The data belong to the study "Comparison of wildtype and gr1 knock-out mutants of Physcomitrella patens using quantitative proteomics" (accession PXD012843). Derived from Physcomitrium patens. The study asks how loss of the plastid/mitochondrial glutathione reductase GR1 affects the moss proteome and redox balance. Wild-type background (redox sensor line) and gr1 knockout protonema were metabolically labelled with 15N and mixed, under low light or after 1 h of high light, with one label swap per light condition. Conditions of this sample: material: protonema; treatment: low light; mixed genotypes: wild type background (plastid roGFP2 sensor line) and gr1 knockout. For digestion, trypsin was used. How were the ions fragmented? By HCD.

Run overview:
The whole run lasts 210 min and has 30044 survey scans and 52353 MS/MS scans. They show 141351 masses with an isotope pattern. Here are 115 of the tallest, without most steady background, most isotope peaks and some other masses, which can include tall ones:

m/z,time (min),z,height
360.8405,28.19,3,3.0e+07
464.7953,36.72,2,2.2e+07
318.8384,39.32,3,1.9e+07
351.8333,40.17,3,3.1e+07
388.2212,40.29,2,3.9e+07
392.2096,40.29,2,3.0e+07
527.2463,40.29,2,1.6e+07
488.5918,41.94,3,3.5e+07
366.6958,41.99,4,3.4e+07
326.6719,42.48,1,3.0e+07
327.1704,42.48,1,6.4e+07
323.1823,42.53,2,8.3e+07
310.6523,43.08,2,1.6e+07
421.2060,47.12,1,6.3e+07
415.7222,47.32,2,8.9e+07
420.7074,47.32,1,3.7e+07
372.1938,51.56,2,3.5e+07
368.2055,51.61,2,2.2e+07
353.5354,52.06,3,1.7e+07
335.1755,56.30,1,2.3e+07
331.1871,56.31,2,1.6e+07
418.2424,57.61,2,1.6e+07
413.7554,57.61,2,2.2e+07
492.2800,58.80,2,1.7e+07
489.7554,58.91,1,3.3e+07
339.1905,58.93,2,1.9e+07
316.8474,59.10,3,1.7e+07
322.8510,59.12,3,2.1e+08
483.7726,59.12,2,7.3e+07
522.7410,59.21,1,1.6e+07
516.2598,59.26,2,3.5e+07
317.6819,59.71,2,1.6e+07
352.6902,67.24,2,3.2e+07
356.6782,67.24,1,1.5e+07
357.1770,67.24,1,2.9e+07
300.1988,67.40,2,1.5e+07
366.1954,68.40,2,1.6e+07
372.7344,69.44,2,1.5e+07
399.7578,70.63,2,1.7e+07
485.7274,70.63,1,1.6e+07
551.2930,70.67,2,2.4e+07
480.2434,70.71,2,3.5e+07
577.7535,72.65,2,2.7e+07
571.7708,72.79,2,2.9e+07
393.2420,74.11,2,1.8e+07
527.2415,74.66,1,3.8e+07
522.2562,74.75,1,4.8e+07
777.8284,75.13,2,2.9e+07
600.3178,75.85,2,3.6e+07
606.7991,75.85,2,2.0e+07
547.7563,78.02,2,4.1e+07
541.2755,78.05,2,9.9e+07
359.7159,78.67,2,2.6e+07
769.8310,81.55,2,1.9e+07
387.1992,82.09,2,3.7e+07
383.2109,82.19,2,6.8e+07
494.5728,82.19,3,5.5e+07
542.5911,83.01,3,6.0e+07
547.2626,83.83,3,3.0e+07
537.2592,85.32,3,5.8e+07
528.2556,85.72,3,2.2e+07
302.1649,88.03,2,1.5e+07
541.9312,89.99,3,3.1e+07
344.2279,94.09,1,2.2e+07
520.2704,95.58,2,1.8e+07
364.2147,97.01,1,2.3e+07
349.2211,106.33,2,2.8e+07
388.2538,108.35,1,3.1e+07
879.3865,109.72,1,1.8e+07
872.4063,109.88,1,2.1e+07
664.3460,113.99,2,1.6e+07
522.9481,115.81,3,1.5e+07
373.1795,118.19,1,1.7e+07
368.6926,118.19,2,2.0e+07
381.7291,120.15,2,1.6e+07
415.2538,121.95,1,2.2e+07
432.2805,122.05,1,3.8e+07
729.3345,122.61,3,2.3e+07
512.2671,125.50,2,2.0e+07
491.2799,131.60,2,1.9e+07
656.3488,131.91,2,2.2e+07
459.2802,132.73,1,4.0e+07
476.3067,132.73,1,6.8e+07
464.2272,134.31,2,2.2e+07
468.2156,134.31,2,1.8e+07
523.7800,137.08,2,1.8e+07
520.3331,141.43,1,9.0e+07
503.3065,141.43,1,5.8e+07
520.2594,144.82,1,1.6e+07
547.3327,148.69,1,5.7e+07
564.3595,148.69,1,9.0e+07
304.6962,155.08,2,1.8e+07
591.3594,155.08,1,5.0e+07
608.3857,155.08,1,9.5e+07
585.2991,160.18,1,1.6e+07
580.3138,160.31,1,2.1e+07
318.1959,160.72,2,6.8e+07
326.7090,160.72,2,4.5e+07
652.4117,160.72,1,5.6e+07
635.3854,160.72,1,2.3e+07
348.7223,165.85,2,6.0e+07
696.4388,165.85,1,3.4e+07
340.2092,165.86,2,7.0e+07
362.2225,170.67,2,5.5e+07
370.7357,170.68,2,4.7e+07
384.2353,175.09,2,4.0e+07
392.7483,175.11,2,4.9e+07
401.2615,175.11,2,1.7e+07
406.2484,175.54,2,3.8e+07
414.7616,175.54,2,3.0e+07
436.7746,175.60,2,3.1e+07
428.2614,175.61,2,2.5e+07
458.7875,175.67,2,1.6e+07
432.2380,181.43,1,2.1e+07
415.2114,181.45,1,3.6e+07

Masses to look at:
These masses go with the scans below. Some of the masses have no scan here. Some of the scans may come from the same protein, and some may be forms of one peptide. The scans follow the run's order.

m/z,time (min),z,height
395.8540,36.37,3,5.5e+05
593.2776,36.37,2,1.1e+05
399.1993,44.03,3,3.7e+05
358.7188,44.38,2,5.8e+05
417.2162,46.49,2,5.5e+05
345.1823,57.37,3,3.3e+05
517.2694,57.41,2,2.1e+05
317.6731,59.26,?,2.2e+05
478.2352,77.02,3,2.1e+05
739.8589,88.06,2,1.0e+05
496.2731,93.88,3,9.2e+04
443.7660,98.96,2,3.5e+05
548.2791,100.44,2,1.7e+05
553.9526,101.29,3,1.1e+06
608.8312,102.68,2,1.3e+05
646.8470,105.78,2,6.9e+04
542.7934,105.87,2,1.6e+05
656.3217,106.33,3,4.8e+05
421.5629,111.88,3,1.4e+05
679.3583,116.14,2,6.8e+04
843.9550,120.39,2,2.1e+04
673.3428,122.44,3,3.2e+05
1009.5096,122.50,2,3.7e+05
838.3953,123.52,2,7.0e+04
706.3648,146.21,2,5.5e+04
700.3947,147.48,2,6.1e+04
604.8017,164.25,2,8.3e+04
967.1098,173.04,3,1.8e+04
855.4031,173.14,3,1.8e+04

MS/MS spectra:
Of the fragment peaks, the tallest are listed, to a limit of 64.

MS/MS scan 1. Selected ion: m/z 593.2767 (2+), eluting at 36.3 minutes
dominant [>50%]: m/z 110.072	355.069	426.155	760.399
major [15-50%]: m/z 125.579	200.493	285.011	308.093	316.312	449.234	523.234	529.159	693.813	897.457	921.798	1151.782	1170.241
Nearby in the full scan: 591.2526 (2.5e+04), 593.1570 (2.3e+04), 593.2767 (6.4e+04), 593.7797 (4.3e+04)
Interpretation: C[+57.0215]QHPYPVER
Probability: 90%
Source protein: Ure2p class glutathione S-transferase (Ure2p1, A9TVV6)
Matched peaks: 760.40: y6, 897.46: y7, 449.23: y7^2+, 426.16: b3, 110.07: imm(H)

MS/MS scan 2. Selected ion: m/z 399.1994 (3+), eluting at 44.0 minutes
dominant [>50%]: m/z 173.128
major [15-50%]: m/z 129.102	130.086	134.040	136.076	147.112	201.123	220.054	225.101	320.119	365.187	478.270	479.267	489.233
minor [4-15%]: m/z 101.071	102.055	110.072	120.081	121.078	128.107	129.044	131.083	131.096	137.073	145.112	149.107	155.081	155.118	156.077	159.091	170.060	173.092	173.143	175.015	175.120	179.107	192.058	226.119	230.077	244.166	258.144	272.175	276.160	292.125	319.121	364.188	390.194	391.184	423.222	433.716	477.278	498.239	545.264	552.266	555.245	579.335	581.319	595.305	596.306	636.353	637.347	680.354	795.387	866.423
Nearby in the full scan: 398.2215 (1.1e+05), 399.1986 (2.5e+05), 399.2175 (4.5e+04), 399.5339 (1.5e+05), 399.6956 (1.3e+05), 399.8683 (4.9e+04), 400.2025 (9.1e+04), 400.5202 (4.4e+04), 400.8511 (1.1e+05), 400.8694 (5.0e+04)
Interpretation: TVEADKEFEK
Probability: 99%
Source protein: Hyaluronan/mRNA-binding protein domain-containing protein (LOC112284872, A9SND7)
Matched peaks: 147.11: y1, 423.22: y3, 552.27: y4, 680.35: y5, 795.39: y6, 866.42: y7, 433.72: y7^2+, 498.24: y8^2+, 201.12: b2, 129.10: y1-H2O, 130.09: y1-NH3, 258.14: y2-H2O, 489.23: y8-H2O^2+, 173.13: a2, 102.06: imm(E), 120.08: imm(F)

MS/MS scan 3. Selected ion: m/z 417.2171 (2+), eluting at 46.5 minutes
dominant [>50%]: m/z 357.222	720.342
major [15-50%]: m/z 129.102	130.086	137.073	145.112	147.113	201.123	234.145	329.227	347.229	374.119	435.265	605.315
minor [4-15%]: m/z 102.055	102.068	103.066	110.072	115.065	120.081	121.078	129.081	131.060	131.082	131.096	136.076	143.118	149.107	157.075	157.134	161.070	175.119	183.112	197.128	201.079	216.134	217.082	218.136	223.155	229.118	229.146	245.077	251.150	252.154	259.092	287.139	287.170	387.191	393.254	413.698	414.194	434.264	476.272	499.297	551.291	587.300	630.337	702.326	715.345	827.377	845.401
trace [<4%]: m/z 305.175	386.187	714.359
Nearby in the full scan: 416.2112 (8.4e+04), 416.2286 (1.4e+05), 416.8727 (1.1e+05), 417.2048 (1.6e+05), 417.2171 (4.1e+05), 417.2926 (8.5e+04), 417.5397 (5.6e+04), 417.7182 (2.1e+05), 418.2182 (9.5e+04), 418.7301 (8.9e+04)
Interpretation: LDEEISK
Probability: 98%
Source protein: UspA domain-containing protein (LOC112272951, A9U0C0)
Matched peaks: 147.11: y1, 234.15: y2, 347.23: y3, 476.27: y4, 605.32: y5, 720.34: y6, 229.12: b2, 129.10: y1-H2O, 130.09: y1-NH3, 216.13: y2-H2O, 587.30: y5-H2O, 702.33: y6-H2O, 201.12: a2, 374.12: internal DEE, 102.06: imm(E)

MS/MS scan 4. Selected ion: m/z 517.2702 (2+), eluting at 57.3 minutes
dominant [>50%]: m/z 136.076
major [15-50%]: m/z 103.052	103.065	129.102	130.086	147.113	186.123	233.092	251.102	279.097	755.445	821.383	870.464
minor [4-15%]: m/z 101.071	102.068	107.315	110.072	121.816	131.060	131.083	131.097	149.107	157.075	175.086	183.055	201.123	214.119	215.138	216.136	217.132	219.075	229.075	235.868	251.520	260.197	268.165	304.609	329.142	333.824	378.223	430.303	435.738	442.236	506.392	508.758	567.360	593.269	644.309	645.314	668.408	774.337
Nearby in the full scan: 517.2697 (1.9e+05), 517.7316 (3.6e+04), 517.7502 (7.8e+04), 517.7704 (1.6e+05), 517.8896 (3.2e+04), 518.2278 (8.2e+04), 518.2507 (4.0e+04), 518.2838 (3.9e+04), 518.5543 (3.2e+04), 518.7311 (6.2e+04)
Interpretation: YDSTHGLLK
Probability: 99%
Source protein: Glyceraldehyde-3-phosphate dehydrogenase (LOC112283220, A0A2K1KDS4)
Matched peaks: 147.11: y1, 260.20: y2, 430.30: y4, 567.36: y5, 668.41: y6, 755.45: y7, 378.22: y7^2+, 870.46: y8, 435.74: y8^2+, 279.10: b2, 774.34: b7, 129.10: y1-H2O, 130.09: y1-NH3, 251.10: a2, 508.76: parent-NH3^2+, 110.07: imm(H), 136.08: imm(Y)

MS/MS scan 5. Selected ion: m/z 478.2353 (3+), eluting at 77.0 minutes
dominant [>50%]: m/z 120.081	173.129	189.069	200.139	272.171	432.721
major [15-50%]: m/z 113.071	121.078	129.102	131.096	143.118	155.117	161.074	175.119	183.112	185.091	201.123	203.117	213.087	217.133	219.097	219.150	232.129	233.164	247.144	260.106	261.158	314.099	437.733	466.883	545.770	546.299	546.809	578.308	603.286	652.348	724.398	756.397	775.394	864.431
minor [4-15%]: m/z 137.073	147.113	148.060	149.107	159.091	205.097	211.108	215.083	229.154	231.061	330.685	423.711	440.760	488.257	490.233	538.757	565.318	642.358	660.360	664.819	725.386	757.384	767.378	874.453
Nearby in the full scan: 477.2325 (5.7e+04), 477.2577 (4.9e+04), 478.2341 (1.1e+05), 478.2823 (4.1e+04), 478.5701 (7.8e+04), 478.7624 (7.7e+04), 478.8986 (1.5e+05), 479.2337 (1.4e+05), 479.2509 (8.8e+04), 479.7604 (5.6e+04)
Interpretation: NLDDTVDDEKIR
Probability: 70%
Other possibilities: NLDDTVDDEKLR, 25%
Mass alone cannot separate the I and L versions.
Source protein: a variant or close relative of Polyadenylate-binding protein (LOC112291280, A9SVZ7)
Matched peaks, taking the likeliest candidate: 175.12: y1, 660.36: y5, 330.69: y5^2+, 775.39: y6, 874.45: y7, 437.73: y7^2+, 488.26: y8^2+, 545.77: y9^2+, 603.29: y10^2+, 642.36: y5-H2O, 757.38: y6-H2O, 211.11: b2-NH3, 200.14: a2

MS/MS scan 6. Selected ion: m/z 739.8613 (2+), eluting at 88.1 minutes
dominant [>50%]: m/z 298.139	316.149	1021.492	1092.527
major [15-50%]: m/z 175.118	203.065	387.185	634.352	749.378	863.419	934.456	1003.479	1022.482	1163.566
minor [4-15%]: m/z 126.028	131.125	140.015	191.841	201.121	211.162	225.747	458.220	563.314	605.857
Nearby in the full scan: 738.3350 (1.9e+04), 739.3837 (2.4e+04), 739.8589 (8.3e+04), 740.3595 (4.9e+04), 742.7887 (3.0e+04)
Interpretation: DSIAASANDATSTVR
Probability: 99%
Source protein: Uncharacterized protein (LOC112295354, A9RMS1)
Matched peaks: 175.12: y1, 563.31: y5, 634.35: y6, 749.38: y7, 863.42: y8, 934.46: y9, 1021.49: y10, 1092.53: y11, 1163.57: y12, 203.07: b2, 316.15: b3, 387.19: b4, 458.22: b5, 1003.48: y10-H2O, 298.14: b3-H2O, 201.12: internal SI

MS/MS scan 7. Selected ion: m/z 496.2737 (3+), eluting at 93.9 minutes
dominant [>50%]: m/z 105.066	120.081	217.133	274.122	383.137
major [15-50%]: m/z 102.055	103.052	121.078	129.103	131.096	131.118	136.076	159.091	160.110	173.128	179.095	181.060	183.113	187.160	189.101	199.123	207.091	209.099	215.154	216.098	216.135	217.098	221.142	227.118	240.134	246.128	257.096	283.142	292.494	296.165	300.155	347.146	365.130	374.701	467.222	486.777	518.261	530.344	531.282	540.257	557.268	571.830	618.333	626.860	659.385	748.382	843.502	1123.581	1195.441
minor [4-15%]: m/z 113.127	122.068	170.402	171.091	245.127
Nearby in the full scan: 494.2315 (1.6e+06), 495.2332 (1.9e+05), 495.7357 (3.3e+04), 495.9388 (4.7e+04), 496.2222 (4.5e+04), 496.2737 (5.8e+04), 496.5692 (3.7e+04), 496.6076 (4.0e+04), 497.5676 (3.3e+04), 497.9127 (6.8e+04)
Interpretation: SQQAVEAIENLRK as its M+1 isotope
Probability: 90%
Source protein: Uncharacterized protein (LOC112295762, A9SRP3)
Matched peaks: 530.34: y4, 659.39: y5, 843.50: y7, 486.78: y8^2+, 571.83: y10^2+, 216.10: b2, 129.10: y1-H2O, 626.86: y11-H2O^2+, 102.06: imm(E)

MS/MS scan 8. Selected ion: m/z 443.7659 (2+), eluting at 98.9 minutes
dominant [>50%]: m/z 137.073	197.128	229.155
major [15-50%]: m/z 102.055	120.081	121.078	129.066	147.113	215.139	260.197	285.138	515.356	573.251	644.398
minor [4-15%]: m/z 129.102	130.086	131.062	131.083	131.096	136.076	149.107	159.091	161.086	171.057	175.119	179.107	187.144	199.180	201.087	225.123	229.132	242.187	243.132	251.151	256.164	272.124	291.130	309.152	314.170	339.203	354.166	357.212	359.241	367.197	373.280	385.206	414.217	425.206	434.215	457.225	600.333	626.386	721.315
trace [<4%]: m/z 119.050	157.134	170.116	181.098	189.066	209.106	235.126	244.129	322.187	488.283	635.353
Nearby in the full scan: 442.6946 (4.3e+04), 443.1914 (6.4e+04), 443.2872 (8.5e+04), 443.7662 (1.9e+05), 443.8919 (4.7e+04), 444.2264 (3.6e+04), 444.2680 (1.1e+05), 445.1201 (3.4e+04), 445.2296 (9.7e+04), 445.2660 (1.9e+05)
Interpretation: EIEAAILK
Probability: 85%
Source protein: 3-oxoacyl-[acyl-carrier-protein] reductase (LOC112295544, A0A2K1J1R5)
Matched peaks: 147.11: y1, 260.20: y2, 373.28: y3, 515.36: y5, 644.40: y6, 243.13: b2, 129.10: y1-H2O, 130.09: y1-NH3, 242.19: y2-H2O, 626.39: y6-H2O, 225.12: b2-H2O, 354.17: b3-H2O, 425.21: b4-H2O, 102.06: a1, 215.14: a2, 256.16: internal AAI, 272.12: internal EAA, 314.17: internal IEA, 385.21: internal IEAA

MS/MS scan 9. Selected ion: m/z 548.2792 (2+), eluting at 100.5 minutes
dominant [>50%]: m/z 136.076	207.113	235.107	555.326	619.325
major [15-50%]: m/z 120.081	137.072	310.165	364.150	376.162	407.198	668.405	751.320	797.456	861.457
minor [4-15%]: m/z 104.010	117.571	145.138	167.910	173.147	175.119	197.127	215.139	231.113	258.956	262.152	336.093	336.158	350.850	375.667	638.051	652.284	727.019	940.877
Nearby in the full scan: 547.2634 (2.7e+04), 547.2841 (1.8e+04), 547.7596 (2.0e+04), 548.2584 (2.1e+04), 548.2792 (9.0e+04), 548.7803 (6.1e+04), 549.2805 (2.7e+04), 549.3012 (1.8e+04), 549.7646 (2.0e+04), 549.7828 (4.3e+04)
Interpretation: YAELPLM[+15.9949]SR
Probability: 99%
Source protein: Aldehyde dehydrogenase domain-containing protein (LOC112281305, A0A2K1KQU3)
Matched peaks: 175.12: y1, 262.15: y2, 619.33: y5, 310.17: y5^2+, 861.46: y7, 235.11: b2, 364.15: b3, 555.33: y5-CH4SO, 797.46: y7-CH4SO, 207.11: a2, 336.16: a3, 136.08: imm(Y)

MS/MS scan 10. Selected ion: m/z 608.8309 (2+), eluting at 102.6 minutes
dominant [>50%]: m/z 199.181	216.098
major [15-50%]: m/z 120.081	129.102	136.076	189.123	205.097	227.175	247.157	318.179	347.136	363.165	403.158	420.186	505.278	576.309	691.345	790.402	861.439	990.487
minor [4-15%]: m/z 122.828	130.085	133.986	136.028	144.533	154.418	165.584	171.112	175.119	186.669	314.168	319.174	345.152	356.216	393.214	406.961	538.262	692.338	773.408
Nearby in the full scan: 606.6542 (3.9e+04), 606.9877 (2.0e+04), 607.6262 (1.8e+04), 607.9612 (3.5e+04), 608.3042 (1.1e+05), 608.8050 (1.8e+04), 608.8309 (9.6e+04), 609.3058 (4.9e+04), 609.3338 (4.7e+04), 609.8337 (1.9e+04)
Interpretation: LLEAVDGTVGSR
Probability: 99%
Source protein: Uncharacterized protein (LOC112288816, A0A2K1JT76)
Matched peaks: 175.12: y1, 319.17: y3, 576.31: y6, 691.35: y7, 790.40: y8, 861.44: y9, 990.49: y10, 227.18: b2, 356.22: b3, 199.18: a2, 314.17: internal LEA

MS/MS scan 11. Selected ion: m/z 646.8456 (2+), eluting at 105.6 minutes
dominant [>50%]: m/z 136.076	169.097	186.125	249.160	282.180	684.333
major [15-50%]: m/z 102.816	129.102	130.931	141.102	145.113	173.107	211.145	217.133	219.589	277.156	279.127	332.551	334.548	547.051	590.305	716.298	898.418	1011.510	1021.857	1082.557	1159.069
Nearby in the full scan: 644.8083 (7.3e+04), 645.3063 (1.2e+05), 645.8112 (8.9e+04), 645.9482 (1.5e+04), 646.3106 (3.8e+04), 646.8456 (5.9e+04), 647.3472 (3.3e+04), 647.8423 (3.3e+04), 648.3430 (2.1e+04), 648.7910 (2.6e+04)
Interpretation: IPAIVDPNGPDGK
Probability: 90%
Source protein: Ure2p class glutathione S-transferase (Ure2p1, A9TVV6)
Matched peaks: 684.33: y7, 898.42: y9, 1011.51: y10, 1082.56: y11, 590.31: y12^2+, 211.15: b2, 282.18: b3, 129.10: y1-H2O, 186.13: y2-H2O

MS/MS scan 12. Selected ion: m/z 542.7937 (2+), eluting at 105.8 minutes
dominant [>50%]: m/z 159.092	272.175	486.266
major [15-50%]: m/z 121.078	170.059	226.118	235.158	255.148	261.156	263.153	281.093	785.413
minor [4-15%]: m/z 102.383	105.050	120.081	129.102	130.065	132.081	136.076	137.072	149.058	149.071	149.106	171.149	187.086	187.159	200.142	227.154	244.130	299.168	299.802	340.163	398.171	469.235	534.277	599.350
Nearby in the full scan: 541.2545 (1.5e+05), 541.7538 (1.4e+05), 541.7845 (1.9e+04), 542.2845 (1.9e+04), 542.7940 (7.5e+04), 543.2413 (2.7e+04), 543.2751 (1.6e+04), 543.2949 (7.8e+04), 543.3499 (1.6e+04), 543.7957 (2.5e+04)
Interpretation: WIDAIPQNK
Probability: 99%
Source protein: NADP-dependent oxidoreductase domain-containing protein (LOC112286665, A0A2K1L868)
Matched peaks: 261.16: y2, 486.27: y4, 599.35: y5, 785.41: y7, 129.10: y1-H2O, 244.13: y2-NH3, 469.24: y4-NH3, 272.18: a2, 534.28: parent-NH3^2+, 226.12: internal PQ, 340.16: internal PQN, 159.09: imm(W)

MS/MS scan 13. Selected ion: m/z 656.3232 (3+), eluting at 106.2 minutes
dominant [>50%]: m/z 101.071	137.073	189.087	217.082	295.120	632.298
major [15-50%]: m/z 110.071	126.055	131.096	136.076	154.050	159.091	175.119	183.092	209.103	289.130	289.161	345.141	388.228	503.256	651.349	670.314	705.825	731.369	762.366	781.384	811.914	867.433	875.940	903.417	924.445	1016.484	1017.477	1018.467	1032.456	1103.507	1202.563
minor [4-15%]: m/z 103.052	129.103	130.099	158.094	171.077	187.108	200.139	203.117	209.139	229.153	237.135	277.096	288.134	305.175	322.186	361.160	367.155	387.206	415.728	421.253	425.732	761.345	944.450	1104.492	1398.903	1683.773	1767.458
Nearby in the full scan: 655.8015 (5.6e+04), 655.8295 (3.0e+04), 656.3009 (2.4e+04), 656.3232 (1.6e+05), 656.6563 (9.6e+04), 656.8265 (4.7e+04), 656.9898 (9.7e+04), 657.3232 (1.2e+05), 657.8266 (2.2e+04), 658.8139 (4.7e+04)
Interpretation: SEQVIAHVAEGDVEDVNR
Probability: 99%
Source protein: Aldehyde dehydrogenase domain-containing protein (LOC112281305, A0A2K1KQU3)
Matched peaks: 175.12: y1, 289.16: y2, 388.23: y3, 503.26: y4, 632.30: y5, 731.37: y6, 903.42: y8, 1032.46: y9, 1103.51: y10, 1202.56: y11, 670.31: y12^2+, 705.83: y13^2+, 762.37: y14^2+, 811.91: y15^2+, 875.94: y16^2+, 217.08: b2, 345.14: b3, 158.09: y1-NH3, 867.43: y16-NH3^2+, 189.09: a2, 209.10: internal AH, 209.14: internal HV-CO, 237.14: internal HV, 322.19: internal IAH, 421.25: internal VIAH, 101.07: imm(Q), 110.07: imm(H)

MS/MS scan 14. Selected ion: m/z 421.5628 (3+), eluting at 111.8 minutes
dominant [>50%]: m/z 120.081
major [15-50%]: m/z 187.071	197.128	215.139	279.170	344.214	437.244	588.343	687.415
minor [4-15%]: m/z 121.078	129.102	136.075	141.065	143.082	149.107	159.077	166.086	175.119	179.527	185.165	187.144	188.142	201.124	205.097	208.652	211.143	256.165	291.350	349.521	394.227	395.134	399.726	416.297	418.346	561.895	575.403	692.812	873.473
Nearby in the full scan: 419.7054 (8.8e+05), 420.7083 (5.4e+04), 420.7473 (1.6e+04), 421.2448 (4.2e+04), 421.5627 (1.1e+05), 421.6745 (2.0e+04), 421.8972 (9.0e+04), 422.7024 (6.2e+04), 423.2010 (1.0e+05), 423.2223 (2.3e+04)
Interpretation: ELFGEVGDLKR
Probability: 99%
Source protein: RRM domain-containing protein (LOC112293161, A0A2K1J9J0)
Matched peaks: 175.12: y1, 416.30: y3, 208.65: y3^2+, 588.34: y5, 687.42: y6, 344.21: y6^2+, 873.47: y8, 437.24: y8^2+, 399.73: y7-H2O^2+, 215.14: a2, 159.08: internal GE-CO, 187.07: internal GE, 205.10: internal FG, 120.08: imm(F)

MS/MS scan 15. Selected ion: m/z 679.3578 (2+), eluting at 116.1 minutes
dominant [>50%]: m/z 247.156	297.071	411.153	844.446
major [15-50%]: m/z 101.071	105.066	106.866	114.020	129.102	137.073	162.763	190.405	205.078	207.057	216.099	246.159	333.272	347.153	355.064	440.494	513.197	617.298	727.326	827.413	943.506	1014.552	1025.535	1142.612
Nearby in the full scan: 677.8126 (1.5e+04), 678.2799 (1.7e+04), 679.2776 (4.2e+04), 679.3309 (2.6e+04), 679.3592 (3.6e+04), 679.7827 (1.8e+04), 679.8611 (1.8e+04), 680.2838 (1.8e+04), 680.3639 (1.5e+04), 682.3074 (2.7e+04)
Interpretation: SQQAVEAIENLR
Probability: 90%
Source protein: Uncharacterized protein (LOC112295762, A9SRP3)
Matched peaks: 844.45: y7, 943.51: y8, 1014.55: y9, 1142.61: y10, 216.10: b2, 827.41: b8, 101.07: imm(Q)

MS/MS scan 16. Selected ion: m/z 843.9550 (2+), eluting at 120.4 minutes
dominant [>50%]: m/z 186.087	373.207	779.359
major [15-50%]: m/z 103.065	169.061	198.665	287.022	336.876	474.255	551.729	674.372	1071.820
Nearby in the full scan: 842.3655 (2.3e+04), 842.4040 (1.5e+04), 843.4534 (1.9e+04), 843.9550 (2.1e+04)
Interpretation: GQIEETQIIVTTPEK as its M+1 isotope
Probability: 90%
Source protein: RNA helicase (LOC112286819, A9RTW1)
Matched peaks: 373.21: y3, 474.26: y4, 674.37: y6, 186.09: b2, 169.06: b2-NH3

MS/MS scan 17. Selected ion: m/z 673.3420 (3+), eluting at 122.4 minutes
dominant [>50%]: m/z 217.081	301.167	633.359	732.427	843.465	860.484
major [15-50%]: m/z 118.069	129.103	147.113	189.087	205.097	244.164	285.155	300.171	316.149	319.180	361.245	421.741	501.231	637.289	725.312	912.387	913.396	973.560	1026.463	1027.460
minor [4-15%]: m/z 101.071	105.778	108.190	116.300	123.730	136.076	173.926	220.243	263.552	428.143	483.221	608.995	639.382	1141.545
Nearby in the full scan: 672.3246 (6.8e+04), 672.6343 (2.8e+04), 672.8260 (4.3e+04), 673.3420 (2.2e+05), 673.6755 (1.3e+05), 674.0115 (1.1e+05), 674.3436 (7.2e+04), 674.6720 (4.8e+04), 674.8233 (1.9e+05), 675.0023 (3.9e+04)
Interpretation: SEVNAVDDNTLQVGSQTIK
Probability: 99%
Source protein: Glyceraldehyde-3-phosphate dehydrogenase (LOC112283220, A0A2K1KDS4)
Matched peaks: 147.11: y1, 361.25: y3, 633.36: y6, 732.43: y7, 860.48: y8, 973.56: y9, 217.08: b2, 316.15: b3, 501.23: b5, 129.10: y1-H2O, 843.47: y8-NH3, 421.74: y8-H2O^2+, 483.22: b5-H2O, 189.09: a2, 285.16: internal VNA, 101.07: imm(Q)

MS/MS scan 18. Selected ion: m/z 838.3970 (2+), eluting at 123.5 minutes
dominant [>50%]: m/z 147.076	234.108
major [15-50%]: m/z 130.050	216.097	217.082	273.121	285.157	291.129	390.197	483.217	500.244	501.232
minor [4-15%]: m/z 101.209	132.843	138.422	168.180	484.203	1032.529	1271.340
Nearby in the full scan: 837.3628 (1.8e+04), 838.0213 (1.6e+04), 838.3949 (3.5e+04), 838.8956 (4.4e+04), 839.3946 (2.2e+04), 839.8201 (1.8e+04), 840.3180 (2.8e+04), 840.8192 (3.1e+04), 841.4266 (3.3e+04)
Against scan 17, this peptide measures about 342.22 Da lighter. Recurring here: scan 17's b2 and b5. Moved by the same mass: that scan's y6 to 291.13 (y3 here), y7 to 390.20 (y4 here).
Interpretation: SEVNAVDDNTLQVGSQ
Probability: 90%
Source protein: Glyceraldehyde-3-phosphate dehydrogenase (LOC112283220, A0A2K1KDS4)
Matched peaks: 147.08: y1, 234.11: y2, 291.13: y3, 390.20: y4, 217.08: b2, 501.23: b5, 130.05: y1-NH3, 216.10: y2-H2O, 273.12: y3-H2O, 500.24: y5-H2O, 483.22: b5-H2O, 484.20: b5-NH3, 285.16: internal VNA

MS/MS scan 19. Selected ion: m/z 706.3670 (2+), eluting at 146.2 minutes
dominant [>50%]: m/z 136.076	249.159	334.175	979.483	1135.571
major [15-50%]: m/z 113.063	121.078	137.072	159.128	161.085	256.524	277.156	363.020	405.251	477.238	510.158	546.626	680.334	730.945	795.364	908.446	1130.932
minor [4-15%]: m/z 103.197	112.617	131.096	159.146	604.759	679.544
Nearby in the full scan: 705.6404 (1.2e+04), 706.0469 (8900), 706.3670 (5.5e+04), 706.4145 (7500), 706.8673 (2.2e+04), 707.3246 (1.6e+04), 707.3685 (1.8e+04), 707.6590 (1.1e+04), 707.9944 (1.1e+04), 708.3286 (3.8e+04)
Interpretation: YIGVALDFSPSSR
Probability: 99%
Source protein: UspA domain-containing protein (LOC112272951, A9U0C0)
Matched peaks: 680.33: y6, 795.36: y7, 908.45: y8, 979.48: y9, 1135.57: y11, 277.16: b2, 334.18: b3, 249.16: a2, 136.08: imm(Y)

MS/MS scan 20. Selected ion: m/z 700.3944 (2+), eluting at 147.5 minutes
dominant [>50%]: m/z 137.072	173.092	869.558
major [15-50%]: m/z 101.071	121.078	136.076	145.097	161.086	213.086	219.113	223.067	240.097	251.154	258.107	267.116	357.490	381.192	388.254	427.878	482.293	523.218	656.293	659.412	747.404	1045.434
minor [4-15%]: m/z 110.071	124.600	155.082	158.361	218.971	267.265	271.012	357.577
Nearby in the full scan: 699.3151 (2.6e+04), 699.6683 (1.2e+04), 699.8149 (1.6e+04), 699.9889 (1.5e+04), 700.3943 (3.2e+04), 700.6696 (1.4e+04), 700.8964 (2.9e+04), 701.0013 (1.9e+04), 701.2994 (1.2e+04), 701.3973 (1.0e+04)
Interpretation: TAEQTPLSAILAGK
Probability: 90%
Source protein: Aldehyde dehydrogenase domain-containing protein (LOC112281305, A0A2K1KQU3)
Matched peaks: 388.25: y4, 659.41: y7, 869.56: y9, 173.09: b2, 155.08: b2-H2O, 145.10: a2, 101.07: imm(Q)

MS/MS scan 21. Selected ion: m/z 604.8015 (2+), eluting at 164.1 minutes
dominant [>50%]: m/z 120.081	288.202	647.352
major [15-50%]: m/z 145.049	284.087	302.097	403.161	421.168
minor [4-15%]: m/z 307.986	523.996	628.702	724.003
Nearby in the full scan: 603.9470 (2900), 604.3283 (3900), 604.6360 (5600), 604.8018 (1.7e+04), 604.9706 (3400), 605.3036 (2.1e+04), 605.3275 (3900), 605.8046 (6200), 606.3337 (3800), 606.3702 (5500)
Interpretation: EGDFLPFDLR
Probability: 90%
Source protein: NADP-dependent oxidoreductase domain-containing protein (LOC112286665, A0A2K1L868)
Matched peaks: 288.20: y2, 647.35: y5, 302.10: b3, 284.09: b3-H2O, 120.08: imm(F)

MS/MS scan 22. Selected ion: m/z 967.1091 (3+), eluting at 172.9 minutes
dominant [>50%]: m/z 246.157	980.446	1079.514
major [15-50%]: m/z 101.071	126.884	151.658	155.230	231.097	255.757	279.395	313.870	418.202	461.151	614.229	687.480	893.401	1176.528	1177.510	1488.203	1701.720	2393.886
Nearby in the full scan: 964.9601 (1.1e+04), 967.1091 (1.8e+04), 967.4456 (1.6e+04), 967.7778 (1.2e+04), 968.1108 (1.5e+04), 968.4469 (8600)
Interpretation: AASEGPMNGILGYTEDDVVSNDFVGDAR
Probability: 60%
Source protein: Glyceraldehyde-3-phosphate dehydrogenase (LOC112283220, A0A2K1KDS4), if the peptide is right
Matched peaks: 246.16: y2, 418.20: y4, 980.45: y9, 1079.51: y10, 231.10: internal TE, 461.15: internal TEDD

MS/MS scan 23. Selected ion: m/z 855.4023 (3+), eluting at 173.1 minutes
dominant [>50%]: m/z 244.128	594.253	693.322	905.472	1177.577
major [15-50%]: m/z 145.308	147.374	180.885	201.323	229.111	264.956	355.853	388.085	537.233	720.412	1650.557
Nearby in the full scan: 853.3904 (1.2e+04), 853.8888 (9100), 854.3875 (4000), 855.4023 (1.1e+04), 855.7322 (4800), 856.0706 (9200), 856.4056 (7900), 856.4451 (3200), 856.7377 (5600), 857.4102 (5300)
Interpretation: EAEEVAQQIEEMGGSALVVGGDMSK
Probability: 60%
Source protein: 3-oxoacyl-[acyl-carrier-protein] reductase (LOC112295544, A0A2K1J1R5), if the peptide is right
Matched peaks: 537.23: y5, 594.25: y6, 693.32: y7, 905.47: y9, 1177.58: y13

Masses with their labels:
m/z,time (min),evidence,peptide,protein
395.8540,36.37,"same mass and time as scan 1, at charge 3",C[+57.0215]QHPYPVER,Ure2p1
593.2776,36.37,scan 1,C[+57.0215]QHPYPVER,Ure2p1
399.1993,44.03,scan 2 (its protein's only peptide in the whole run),TVEADKEFEK,Hyaluronan/mRNA-binding protein domain-containing protein (A9SND7) (rests on one peptide)
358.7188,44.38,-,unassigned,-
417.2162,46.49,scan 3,LDEEISK,UspA domain-containing protein (A9U0C0)
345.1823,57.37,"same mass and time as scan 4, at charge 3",YDSTHGLLK,Glyceraldehyde-3-phosphate dehydrogenase (A0A2K1KDS4)
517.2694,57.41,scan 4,YDSTHGLLK,Glyceraldehyde-3-phosphate dehydrogenase (A0A2K1KDS4)
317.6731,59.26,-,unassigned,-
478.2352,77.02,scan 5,NLDDTVDDEKIR (I or L uncertain),a variant or close relative of Polyadenylate-binding protein (A9SVZ7)
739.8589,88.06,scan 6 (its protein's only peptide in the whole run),DSIAASANDATSTVR,Uncharacterized protein (A9RMS1) (rests on one peptide)
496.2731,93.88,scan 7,SQQAVEAIENLRK as its M+1 isotope,Uncharacterized protein (A9SRP3)
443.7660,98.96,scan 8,EIEAAILK,3-oxoacyl-[acyl-carrier-protein] reductase (A0A2K1J1R5)
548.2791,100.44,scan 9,YAELPLM[+15.9949]SR,Aldehyde dehydrogenase domain-containing protein (A0A2K1KQU3)
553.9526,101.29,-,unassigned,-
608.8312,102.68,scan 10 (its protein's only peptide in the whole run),LLEAVDGTVGSR,Uncharacterized protein (A0A2K1JT76) (rests on one peptide)
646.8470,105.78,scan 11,IPAIVDPNGPDGK,Ure2p1
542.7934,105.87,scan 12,WIDAIPQNK,NADP-dependent oxidoreductase domain-containing protein (A0A2K1L868)
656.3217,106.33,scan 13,SEQVIAHVAEGDVEDVNR,Aldehyde dehydrogenase domain-containing protein (A0A2K1KQU3)
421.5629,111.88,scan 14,ELFGEVGDLKR,RRM domain-containing protein (A0A2K1J9J0)
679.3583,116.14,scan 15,SQQAVEAIENLR,Uncharacterized protein (A9SRP3)
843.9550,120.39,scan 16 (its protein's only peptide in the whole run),GQIEETQIIVTTPEK as its M+1 isotope,RNA helicase (A9RTW1) (rests on one peptide)
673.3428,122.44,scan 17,SEVNAVDDNTLQVGSQTIK,Glyceraldehyde-3-phosphate dehydrogenase (A0A2K1KDS4)
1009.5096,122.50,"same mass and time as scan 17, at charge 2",SEVNAVDDNTLQVGSQTIK,Glyceraldehyde-3-phosphate dehydrogenase (A0A2K1KDS4)
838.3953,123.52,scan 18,SEVNAVDDNTLQVGSQ,Glyceraldehyde-3-phosphate dehydrogenase (A0A2K1KDS4)
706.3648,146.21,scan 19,YIGVALDFSPSSR,UspA domain-containing protein (A9U0C0)
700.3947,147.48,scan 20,TAEQTPLSAILAGK,Aldehyde dehydrogenase domain-containing protein (A0A2K1KQU3)
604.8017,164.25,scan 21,EGDFLPFDLR,NADP-dependent oxidoreductase domain-containing protein (A0A2K1L868)
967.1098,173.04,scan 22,AASEGPMNGILGYTEDDVVSNDFVGDAR (uncertain),"Glyceraldehyde-3-phosphate dehydrogenase (A0A2K1KDS4), if the peptide is right"
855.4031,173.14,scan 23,EAEEVAQQIEEMGGSALVVGGDMSK (uncertain),"3-oxoacyl-[acyl-carrier-protein] reductase (A0A2K1J1R5), if the peptide is right"

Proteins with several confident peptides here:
- Scans 1 and 11: 2 peptides of Ure2p class glutathione S-transferase (Ure2p1, A9TVV6). These scans cover residues 54-66 and 127-135 of its 217 residues.
- Scans 3 and 19: 2 peptides of UspA domain-containing protein (LOC112272951, A9U0C0). These scans cover residues 6-18 and 80-86 of its 161 residues.
- Scans 4, 17 and 18: 3 peptides of Glyceraldehyde-3-phosphate dehydrogenase (LOC112283220, A0A2K1KDS4). These scans cover residues 139-166 of its 430 residues. Scan 22 may belong here too.
- Scans 7 and 15: 2 peptides of Uncharacterized protein (LOC112295762, A9SRP3). These scans cover residues 224-236 of its 443 residues.
- Scans 9, 13 and 20: 3 peptides of Aldehyde dehydrogenase domain-containing protein (LOC112281305, A0A2K1KQU3). These scans cover residues 79-96, 153-161 and 227-240 of its 535 residues.
- Scans 12 and 21: 2 peptides of NADP-dependent oxidoreductase domain-containing protein (LOC112286665, A0A2K1L868). These scans cover residues 134-143 and 287-295 of its 321 residues.